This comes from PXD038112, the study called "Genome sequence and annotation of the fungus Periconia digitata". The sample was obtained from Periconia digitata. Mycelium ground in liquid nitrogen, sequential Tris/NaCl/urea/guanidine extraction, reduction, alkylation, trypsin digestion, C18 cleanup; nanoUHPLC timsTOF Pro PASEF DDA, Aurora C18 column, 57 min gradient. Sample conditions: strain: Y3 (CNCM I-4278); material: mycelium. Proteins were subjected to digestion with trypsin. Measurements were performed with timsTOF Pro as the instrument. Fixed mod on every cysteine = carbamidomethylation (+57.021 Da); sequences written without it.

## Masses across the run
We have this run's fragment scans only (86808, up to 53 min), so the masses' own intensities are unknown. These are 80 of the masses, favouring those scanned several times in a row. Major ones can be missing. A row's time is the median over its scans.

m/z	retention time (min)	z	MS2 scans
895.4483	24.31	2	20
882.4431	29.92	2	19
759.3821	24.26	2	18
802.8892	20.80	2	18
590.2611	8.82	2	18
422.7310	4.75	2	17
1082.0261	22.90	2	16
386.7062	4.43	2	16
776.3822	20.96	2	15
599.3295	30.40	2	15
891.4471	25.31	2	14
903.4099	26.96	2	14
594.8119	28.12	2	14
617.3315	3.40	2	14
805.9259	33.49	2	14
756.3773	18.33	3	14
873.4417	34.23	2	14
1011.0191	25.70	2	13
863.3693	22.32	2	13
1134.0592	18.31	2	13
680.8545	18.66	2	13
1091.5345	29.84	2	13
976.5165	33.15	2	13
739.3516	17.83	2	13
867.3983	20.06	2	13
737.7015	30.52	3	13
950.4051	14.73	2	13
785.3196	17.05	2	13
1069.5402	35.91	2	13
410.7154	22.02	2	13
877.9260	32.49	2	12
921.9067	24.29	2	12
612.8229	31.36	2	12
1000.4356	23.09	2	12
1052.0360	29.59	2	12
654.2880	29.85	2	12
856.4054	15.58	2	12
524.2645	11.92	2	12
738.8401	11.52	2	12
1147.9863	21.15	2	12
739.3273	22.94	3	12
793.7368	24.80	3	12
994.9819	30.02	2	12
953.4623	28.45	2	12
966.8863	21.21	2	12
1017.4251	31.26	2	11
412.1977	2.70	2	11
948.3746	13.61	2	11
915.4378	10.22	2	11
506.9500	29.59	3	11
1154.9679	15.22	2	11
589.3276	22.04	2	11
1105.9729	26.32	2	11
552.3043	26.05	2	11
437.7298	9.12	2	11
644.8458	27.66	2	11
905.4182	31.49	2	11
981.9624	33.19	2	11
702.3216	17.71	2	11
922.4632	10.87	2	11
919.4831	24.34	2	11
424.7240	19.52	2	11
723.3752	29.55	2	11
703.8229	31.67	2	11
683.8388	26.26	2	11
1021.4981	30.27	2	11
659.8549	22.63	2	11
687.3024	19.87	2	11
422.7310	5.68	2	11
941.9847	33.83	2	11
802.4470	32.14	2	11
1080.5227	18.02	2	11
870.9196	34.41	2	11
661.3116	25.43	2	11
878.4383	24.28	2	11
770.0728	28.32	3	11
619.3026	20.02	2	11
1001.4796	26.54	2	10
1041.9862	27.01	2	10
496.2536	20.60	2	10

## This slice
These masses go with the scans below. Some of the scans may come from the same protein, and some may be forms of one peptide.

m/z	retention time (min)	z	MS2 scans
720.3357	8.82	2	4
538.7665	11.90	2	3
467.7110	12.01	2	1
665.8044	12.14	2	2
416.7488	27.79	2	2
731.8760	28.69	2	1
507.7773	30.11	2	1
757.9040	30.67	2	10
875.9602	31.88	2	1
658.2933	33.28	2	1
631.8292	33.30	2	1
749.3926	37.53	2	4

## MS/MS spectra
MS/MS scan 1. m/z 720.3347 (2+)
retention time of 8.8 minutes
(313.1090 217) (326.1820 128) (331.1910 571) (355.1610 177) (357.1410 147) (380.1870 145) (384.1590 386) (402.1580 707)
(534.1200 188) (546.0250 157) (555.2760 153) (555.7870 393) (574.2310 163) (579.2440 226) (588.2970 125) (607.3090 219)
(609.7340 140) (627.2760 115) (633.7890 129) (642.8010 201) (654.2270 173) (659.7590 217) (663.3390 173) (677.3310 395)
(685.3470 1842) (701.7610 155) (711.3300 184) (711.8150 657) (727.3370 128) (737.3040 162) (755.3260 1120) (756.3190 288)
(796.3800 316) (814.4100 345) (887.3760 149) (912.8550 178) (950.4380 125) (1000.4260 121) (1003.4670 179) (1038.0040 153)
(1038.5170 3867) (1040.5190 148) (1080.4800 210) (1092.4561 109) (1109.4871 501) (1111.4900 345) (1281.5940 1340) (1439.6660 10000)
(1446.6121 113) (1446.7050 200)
Rank 1: SAGDAPQQPEQPSK
Confidence: 99%
Identified fragments: 1439.6660: p, 1038.5170: y9, 685.3470: y6, 1281.5940: y12, 755.3260: b8, 402.1580: b5, 711.8150: p-NH3++, 331.1910: y3, 1109.4871: b11, 796.3800: y7-NH3, 313.1090: b4-H2O, 711.3300: p-H2O++, 355.1610: int. QPE, 737.3040: b8-H2O, 555.2760: y10++, 727.3370: a8, 588.2970: y5, 627.2760: b7, 1092.4561: b11-NH3

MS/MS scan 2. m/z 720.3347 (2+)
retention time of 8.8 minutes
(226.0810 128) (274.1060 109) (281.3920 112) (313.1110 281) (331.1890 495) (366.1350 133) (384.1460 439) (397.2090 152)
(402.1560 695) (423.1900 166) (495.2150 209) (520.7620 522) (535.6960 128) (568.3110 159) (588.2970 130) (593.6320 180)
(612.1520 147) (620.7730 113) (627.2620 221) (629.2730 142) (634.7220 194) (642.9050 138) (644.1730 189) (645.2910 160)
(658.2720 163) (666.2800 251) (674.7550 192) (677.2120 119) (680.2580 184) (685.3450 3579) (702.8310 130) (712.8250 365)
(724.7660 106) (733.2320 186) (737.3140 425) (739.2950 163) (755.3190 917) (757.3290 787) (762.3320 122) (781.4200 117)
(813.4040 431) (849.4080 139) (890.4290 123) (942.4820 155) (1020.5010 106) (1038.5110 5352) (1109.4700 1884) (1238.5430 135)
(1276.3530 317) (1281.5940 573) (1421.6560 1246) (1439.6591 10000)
Same precursor as scan 1 and at about the same time. Recurring here: that scan's b7, b8, b11, y3, y5, y6, y9 and y12.
Rank 1: SAGDAPQQPEQPSK
Confidence: 90%
Identified fragments: 1439.6591: p, 1038.5110: y9, 685.3450: y6, 1109.4700: b11, 755.3190: b8, 402.1560: b5, 1281.5940: y12, 331.1890: y3, 384.1460: b5-H2O, 813.4040: y7, 737.3140: b8-H2O, 313.1110: b4-H2O, 627.2620: b7, 588.2970: y5, 1020.5010: y9-H2O

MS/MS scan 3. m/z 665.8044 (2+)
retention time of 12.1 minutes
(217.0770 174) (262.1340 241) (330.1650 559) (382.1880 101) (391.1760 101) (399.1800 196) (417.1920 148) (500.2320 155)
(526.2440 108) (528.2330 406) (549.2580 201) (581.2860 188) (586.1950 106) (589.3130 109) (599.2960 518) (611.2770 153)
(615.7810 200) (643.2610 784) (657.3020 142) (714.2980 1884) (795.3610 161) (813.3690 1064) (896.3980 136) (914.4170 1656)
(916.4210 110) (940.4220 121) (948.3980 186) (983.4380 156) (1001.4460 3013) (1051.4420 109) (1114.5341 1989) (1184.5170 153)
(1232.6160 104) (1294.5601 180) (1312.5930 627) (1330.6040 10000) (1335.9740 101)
Rank 1: TDLSTVADHEDK
Confidence: 99%
Identified fragments: 1330.6040: p, 1001.4460: y9, 1114.5341: y10, 714.2980: y6, 914.4170: y8, 813.3690: y7, 643.2610: y5, 330.1650: b3, 599.2960: b6-H2O, 528.2330: y4, 262.1340: y2, 549.2580: y10-NH3++, 399.1800: b4-H2O, 217.0770: b2, 795.3610: y7-H2O, 983.4380: y9-H2O, 500.2320: b5-H2O, 1184.5170: b11, 417.1920: b4, 657.3020: p-NH3++, 896.3980: y8-H2O, 940.4220: b9, 1051.4420: b10-H2O, 526.2440: b10-H2O++, 391.1760: y3

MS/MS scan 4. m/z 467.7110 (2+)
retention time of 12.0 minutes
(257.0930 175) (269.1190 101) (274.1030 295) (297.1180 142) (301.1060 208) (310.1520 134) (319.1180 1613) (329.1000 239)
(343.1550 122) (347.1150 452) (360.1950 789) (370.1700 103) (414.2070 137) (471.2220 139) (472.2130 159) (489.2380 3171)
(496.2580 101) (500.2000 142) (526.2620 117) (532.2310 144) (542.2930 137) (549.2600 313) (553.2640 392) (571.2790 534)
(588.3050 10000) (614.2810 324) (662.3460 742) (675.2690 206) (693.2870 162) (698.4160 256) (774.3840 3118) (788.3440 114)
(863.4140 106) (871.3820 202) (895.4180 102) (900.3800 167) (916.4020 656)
Rank 1: CWVENAR
Confidence: 99%
Identified fragments: 588.3050: y5, 489.2380: y4, 774.3840: y6, 319.1180: a2, 360.1950: y3, 571.2790: y5-NH3, 347.1150: b2, 472.2130: y4-NH3

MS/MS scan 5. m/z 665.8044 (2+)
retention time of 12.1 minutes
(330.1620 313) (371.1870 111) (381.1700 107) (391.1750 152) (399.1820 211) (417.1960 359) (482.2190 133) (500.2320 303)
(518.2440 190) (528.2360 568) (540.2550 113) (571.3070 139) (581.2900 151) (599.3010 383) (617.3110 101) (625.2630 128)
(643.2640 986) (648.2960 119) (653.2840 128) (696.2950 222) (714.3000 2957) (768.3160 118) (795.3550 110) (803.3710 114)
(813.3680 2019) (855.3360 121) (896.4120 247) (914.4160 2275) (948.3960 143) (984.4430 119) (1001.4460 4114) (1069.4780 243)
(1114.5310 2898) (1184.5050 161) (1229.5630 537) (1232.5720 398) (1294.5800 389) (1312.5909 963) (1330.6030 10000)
The same precursor as scan 3 and at about the same time. Shared peaks include that scan's y3, y4, y5, y6, y7, y8, y9 and y10.
Rank 1: TDLSTVADHEDK
Confidence: 99%
Identified fragments: 1330.6030: p, 1001.4460: y9, 714.3000: y6, 1114.5310: y10, 914.4160: y8, 813.3680: y7, 643.2640: y5, 528.2360: y4, 1229.5630: y11, 599.3010: b6-H2O, 417.1960: b4, 330.1620: b3, 500.2320: b5-H2O, 896.4120: y8-H2O, 1069.4780: b10, 696.2950: y6-H2O, 399.1820: b4-H2O, 518.2440: b5, 1184.5050: b11, 391.1750: y3, 625.2630: y5-H2O, 803.3710: b8, 795.3550: y7-H2O, 617.3110: b6

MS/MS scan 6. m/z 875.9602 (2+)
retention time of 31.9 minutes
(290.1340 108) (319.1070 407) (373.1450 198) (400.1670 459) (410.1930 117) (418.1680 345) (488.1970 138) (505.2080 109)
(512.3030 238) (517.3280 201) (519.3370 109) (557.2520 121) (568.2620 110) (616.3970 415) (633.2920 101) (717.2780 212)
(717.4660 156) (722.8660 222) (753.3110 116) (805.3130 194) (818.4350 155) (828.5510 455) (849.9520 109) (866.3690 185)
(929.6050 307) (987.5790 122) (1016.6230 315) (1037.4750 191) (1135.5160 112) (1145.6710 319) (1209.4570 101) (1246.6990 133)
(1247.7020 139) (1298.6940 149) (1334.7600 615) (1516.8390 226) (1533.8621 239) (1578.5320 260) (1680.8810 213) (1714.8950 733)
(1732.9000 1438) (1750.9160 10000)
Rank 1: CGTVSTESTLVVTGLVK
Confidence: 99%
Identified fragments: 1750.9160: p, 400.1670: b4-H2O, 828.5510: y8, 616.3970: y6, 319.1070: b3, 418.1680: b4, 1145.6710: y11, 1016.6230: y10, 929.6050: y9, 1533.8621: y15, 1516.8390: y15-NH3, 717.2780: b7-H2O, 517.3280: y5, 1247.7020: y12 M+1, 1246.6990: y12, 1135.5160: b11, 505.2080: b5

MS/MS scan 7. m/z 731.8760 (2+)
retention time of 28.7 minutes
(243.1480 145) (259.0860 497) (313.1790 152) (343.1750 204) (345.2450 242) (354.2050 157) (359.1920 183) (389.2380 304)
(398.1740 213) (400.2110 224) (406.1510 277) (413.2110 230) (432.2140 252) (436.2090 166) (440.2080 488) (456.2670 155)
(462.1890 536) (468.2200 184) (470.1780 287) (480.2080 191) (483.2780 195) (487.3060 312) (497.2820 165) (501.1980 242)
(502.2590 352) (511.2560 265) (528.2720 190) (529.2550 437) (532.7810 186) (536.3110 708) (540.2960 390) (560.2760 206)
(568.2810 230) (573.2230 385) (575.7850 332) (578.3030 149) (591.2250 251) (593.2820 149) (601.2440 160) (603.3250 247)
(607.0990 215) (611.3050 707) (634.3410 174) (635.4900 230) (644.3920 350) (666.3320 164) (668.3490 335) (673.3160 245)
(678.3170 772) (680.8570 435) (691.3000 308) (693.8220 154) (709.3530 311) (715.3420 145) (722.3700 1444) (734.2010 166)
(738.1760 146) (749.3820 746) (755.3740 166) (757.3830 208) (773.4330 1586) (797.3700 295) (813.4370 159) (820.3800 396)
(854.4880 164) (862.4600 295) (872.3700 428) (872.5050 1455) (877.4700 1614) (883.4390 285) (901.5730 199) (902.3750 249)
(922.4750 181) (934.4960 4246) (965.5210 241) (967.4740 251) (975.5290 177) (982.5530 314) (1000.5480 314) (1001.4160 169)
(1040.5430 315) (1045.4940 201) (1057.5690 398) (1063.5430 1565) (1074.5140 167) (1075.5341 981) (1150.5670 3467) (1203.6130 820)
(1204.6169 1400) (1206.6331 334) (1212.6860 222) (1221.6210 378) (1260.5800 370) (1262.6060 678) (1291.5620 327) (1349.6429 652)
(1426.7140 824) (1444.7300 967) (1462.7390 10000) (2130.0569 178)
Rank 1: LGAASEGGANVFELK
Confidence: 99%
Identified fragments: 1462.7390: p, 934.4960: y9, 1150.5670: y11, 877.4700: y8, 1063.5430: y10, 1203.6130: y12-H2O, 536.3110: y4, 611.3050: y12++, 1349.6429: y14, 529.2550: b6, 1221.6210: y12, 575.7850: y11++, 389.2380: y3, 511.2560: b6-H2O, 568.2810: b7-H2O, 400.2110: b5, 1074.5140: b12, 666.3320: y14-H2O++, 313.1790: b4

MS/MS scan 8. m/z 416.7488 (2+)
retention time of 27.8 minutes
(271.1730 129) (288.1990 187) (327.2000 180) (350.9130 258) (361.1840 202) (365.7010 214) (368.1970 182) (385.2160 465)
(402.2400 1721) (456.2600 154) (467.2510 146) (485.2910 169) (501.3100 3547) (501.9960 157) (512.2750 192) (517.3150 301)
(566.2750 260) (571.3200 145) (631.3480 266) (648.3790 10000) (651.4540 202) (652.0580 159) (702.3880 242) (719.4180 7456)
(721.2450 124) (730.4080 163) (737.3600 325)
Rank 1: LAFVNLR
Confidence: 99%
Identified fragments: 648.3790: y5, 719.4180: y6, 501.3100: y4, 402.2400: y3, 385.2160: y3-NH3, 631.3480: y5-NH3, 702.3880: y6-NH3, 361.1840: int. FVN, 288.1990: y2, 327.2000: int. VNL, 271.1730: y2-NH3

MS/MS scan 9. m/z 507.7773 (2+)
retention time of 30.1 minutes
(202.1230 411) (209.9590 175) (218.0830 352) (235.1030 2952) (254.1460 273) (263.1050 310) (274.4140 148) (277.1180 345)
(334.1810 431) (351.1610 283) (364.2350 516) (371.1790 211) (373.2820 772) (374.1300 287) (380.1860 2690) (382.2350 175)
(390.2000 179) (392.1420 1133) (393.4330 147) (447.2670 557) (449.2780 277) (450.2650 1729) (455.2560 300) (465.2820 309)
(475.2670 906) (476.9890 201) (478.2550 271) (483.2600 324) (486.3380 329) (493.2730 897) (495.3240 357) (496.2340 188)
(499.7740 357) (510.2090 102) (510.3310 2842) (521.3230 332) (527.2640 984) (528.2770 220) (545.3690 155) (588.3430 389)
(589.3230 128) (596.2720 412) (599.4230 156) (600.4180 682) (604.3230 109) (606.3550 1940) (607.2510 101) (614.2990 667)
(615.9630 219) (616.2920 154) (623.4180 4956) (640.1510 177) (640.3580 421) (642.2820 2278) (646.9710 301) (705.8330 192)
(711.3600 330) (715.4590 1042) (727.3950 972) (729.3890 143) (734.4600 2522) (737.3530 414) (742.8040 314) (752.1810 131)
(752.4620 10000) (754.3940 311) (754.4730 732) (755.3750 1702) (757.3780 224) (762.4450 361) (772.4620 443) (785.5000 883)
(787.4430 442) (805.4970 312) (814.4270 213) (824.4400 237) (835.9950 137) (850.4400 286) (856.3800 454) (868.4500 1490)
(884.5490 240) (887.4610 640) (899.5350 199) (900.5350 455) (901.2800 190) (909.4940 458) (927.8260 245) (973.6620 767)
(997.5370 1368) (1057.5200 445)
Rank 1: DFEIHILK
Confidence: 99%
Identified fragments: 752.4620: y6, 623.4180: y5, 235.1030: a2, 510.3310: y4, 734.4600: y6-H2O, 642.2820: b5, 450.2650: y7++, 755.3750: b6, 868.4500: b7, 392.1420: b3, 493.2730: int. EIHI, 373.2820: y3, 737.3530: b6-H2O, 277.1180: int. FE, 263.1050: b2, 374.1300: b3-H2O, 850.4400: b7-H2O, 899.5350: y7, 390.2000: int. FEI

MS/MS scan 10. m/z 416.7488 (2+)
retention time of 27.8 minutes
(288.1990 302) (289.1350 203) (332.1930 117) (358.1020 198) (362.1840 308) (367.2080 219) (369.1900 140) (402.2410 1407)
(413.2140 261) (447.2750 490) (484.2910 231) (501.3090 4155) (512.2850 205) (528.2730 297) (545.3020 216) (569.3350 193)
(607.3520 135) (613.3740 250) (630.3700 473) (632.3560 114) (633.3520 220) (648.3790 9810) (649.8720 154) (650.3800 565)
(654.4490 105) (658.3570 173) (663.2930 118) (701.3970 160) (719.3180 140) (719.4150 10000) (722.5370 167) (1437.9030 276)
Same precursor as scan 8 and at about the same time. Shared peaks include that scan's y2, y3, y4, y5 and y6.
Rank 1: LAFVNLR
Confidence: 99%
Identified fragments: 719.4150: y6, 648.3790: y5, 501.3090: y4, 402.2410: y3, 288.1990: y2, 528.2730: b5-NH3, 545.3020: b5, 332.1930: b3

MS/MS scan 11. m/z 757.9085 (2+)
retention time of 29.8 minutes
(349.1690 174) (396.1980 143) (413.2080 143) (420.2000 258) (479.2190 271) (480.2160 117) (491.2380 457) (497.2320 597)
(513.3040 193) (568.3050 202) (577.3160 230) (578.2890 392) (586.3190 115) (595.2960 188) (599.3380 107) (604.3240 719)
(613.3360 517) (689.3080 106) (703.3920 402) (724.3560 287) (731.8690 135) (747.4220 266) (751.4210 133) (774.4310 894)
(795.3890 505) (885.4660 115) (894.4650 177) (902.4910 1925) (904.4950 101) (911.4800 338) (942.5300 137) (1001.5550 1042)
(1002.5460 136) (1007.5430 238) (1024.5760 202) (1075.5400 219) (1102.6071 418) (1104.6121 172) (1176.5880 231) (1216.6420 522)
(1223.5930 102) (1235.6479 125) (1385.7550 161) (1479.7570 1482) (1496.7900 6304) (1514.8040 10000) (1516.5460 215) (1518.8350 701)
Rank 1: QGLNTVQAVIAASDK
Confidence: 99%
Identified fragments: 1514.8040: p, 902.4910: y9, 1001.5550: y10, 774.4310: y8, 604.3240: y6, 497.2320: b5-NH3, 1216.6420: y12, 613.3360: b6, 795.3890: b8-NH3, 491.2380: y5, 1102.6071: y11, 703.3920: y7, 911.4800: b9, 724.3560: b7-NH3, 420.2000: y4, 1007.5430: b10-NH3, 1024.5760: b10, 894.4650: b9-NH3, 349.1690: y3, 413.2080: b4, 1235.6479: b13-H2O, 586.3190: y6-H2O, 885.4660: y9-NH3

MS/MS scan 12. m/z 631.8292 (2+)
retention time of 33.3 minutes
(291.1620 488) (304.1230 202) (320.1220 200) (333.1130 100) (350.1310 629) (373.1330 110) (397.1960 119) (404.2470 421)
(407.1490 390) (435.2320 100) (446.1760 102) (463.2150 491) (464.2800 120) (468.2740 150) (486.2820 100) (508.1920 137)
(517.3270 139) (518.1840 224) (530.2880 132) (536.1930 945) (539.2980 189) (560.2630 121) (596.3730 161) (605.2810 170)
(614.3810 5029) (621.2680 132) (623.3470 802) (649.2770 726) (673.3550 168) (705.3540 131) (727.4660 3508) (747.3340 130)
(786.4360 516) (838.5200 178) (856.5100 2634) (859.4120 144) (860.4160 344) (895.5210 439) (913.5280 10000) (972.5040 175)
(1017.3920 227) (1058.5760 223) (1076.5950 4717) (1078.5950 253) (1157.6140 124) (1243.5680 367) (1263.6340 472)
Rank 1: DAYGELPLIGSK
Confidence: 99%
Identified fragments: 913.5280: y9, 614.3810: y6, 1076.5950: y10, 727.4660: y7, 856.5100: y8, 536.1930: b5, 649.2770: b6, 350.1310: b3, 463.2150: int. YGEL, 291.1620: y3, 895.5210: y9-H2O, 404.2470: y4, 407.1490: b4, 518.1840: b5-H2O, 1058.5760: y10-H2O, 972.5040: b9, 596.3730: y6-H2O, 468.2740: int. PLIGS, 859.4120: b8, 517.3270: y5, 530.2880: y10-NH3++

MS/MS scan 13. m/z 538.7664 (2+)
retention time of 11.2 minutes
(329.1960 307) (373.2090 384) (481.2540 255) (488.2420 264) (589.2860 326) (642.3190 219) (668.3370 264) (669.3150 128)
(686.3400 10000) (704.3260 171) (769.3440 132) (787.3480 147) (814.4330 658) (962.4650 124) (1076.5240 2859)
Rank 1: DFKPTDTPR
Confidence: 99%
Identified fragments: 686.3400: y6, 1076.5240: p, 814.4330: y7, 589.2860: y5, 488.2420: b4, 668.3370: y6-H2O, 481.2540: y8++, 704.3260: b6, 787.3480: b7-H2O, 669.3150: y6-NH3

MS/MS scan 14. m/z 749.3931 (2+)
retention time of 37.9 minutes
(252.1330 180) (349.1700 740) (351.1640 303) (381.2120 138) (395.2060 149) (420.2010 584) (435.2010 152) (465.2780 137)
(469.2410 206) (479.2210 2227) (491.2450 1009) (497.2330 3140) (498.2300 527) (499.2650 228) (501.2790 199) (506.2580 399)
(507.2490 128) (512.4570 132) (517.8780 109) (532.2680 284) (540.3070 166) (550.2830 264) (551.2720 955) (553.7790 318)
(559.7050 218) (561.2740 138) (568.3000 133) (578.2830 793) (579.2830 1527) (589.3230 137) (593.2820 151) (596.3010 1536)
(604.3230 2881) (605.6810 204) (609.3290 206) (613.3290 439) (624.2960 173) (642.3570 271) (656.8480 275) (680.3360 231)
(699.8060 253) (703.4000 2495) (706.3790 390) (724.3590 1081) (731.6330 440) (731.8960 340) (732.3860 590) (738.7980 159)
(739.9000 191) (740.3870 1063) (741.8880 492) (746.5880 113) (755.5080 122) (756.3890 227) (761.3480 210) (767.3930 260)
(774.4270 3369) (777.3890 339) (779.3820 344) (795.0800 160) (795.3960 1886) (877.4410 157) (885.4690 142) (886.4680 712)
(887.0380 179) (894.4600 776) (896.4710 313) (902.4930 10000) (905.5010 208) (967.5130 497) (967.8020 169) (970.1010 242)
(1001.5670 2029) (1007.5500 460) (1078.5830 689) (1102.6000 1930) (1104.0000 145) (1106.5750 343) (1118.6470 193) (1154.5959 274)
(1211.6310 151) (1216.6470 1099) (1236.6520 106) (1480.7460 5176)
Compared with scan 11, this peptide measures about 17.03 Da lighter. Shared peaks include scan 11's y5, y6, y7, y8, y9, y10, y11 and y12. Moved by the same mass: that scan's b6 to 596.3010, b9 to 894.4600, b10 to 1007.5500.
Rank 1: [Gln->pyro-Glu]-QGLNTVQAVIAASDK
Confidence: 99%
Identified fragments: 902.4930: y9, 774.4270: y8, 497.2330: b5, 604.3230: y6, 703.4000: y7, 479.2210: b5-H2O, 1001.5670: y10, 1102.6000: y11, 795.3960: b8, 596.3010: b6, 579.2830: b6-NH3, 1216.6470: y12, 724.3590: b7, 740.3870: p-H2O++, 491.2450: y5, 578.2830: b6-H2O, 894.4600: b9, 349.1700: y3, 1078.5830: b11, 420.2010: y4, 1007.5500: b10, 777.3890: b8-H2O, 656.8480: y13-NH3++, 469.2410: a5, 501.2790: y10++, 877.4410: b9-NH3, 885.4690: y9-NH3, 1236.6520: b13

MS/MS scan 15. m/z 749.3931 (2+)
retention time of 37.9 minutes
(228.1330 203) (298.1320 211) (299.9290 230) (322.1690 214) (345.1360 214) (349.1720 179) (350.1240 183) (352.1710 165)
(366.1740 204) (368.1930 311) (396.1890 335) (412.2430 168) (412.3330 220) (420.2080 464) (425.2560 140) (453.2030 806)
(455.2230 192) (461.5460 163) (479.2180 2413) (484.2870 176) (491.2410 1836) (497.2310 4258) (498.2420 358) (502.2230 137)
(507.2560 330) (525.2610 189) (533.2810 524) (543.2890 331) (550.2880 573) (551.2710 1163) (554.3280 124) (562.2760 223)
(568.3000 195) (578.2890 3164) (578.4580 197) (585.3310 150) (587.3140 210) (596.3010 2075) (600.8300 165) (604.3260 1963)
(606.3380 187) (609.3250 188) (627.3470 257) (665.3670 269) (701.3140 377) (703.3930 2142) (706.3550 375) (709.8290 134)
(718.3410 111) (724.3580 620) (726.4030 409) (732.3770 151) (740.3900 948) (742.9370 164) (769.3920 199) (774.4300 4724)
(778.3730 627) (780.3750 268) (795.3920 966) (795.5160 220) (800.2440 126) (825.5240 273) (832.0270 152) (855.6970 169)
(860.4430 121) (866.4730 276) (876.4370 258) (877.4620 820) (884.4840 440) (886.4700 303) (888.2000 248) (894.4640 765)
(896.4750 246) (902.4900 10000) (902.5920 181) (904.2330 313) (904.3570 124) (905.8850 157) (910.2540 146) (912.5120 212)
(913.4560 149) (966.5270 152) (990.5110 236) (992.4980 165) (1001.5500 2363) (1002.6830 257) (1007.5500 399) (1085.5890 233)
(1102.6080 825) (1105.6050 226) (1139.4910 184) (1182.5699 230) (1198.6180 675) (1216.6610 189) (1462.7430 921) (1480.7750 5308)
Same precursor as scan 14 and at about the same time. Shared peaks include that scan's y5, y6, y7, y8, y9, y10, y11 and y12.
Rank 1: [Gln->pyro-Glu]-QGLNTVQAVIAASDK
Confidence: 99%
Identified fragments: 902.4900: y9, 774.4300: y8, 497.2310: b5, 578.2890: b6-H2O, 479.2180: b5-H2O, 1001.5500: y10, 703.3930: y7, 596.3010: b6, 604.3260: y6, 491.2410: y5, 795.3920: b8, 740.3900: p-H2O++, 1102.6080: y11, 894.4640: b9, 1198.6180: y12-H2O, 778.3730: b8-NH3, 724.3580: b7, 420.2080: y4, 884.4840: y9-H2O, 1007.5500: b10, 706.3550: b7-H2O, 396.1890: b4, 543.2890: y11-NH3++, 368.1930: a4, 866.4730: a9, 665.3670: y13++, 876.4370: b9-H2O, 990.5110: b10-NH3, 1085.5890: y11-NH3, 345.1360: int. AASD, 228.1330: int. LN, 1216.6610: y12, 349.1720: y3

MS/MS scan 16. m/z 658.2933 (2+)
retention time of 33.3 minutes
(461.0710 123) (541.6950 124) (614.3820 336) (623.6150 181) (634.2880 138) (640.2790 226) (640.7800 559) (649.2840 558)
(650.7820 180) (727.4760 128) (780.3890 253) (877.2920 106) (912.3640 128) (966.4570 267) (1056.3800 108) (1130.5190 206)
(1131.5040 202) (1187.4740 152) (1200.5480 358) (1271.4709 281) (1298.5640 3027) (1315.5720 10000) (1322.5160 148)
Rank 1: DAYGELPLIGSK plus an iron(III) ion in place of three protons (+52.911 Da), site not determined
Confidence: 40%
Identified fragments: 1315.5720: p, 649.2840: p-H2O++, 1200.5480: y11, 614.3820: y6, 966.4570: y9, 727.4760: y7

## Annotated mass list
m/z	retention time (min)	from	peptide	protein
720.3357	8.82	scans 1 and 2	SAGDAPQQPEQPSK	Probable aspartate--tRNA ligase, cytoplasmic (A0A9W4UML4)
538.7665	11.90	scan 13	DFKPTDTPR	Probable aspartate--tRNA ligase, cytoplasmic (A0A9W4UML4)
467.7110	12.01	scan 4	CWVENAR	Probable aspartate--tRNA ligase, cytoplasmic (A0A9W4UML4)
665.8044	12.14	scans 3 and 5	TDLSTVADHEDK	Probable aspartate--tRNA ligase, cytoplasmic (A0A9W4UML4)
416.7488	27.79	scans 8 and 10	LAFVNLR	Probable aspartate--tRNA ligase, cytoplasmic (A0A9W4UML4)
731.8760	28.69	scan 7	LGAASEGGANVFELK	Probable aspartate--tRNA ligase, cytoplasmic (A0A9W4UML4)
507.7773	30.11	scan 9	DFEIHILK	Probable aspartate--tRNA ligase, cytoplasmic (A0A9W4UML4)
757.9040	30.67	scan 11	QGLNTVQAVIAASDK	Probable aspartate--tRNA ligase, cytoplasmic (A0A9W4UML4)
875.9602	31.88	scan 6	CGTVSTESTLVVTGLVK	Probable aspartate--tRNA ligase, cytoplasmic (A0A9W4UML4)
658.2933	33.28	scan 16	DAYGELPLIGSK with an iron(III) ion in place of three protons (+52.911 Da) (unlocalised) (only a guess)	Probable aspartate--tRNA ligase, cytoplasmic (A0A9W4UML4), if the peptide is right
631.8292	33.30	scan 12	DAYGELPLIGSK	Probable aspartate--tRNA ligase, cytoplasmic (A0A9W4UML4)
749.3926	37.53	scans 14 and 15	[Gln->pyro-Glu]-QGLNTVQAVIAASDK	Probable aspartate--tRNA ligase, cytoplasmic (A0A9W4UML4)

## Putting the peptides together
- Scans 1, 2, 3, 4, 5, 6, 7, 8, 9, 10, 11, 12, 13, 14 and 15: 10 peptides of Probable aspartate--tRNA ligase, cytoplasmic (PDIGIT_LOCUS10912, A0A9W4UML4). These scans cover residues 70-83, 124-156, 162-168, 174-195, 204-220, 233-240 and 333-347 of its 616 residues. Scan 16 may belong here too.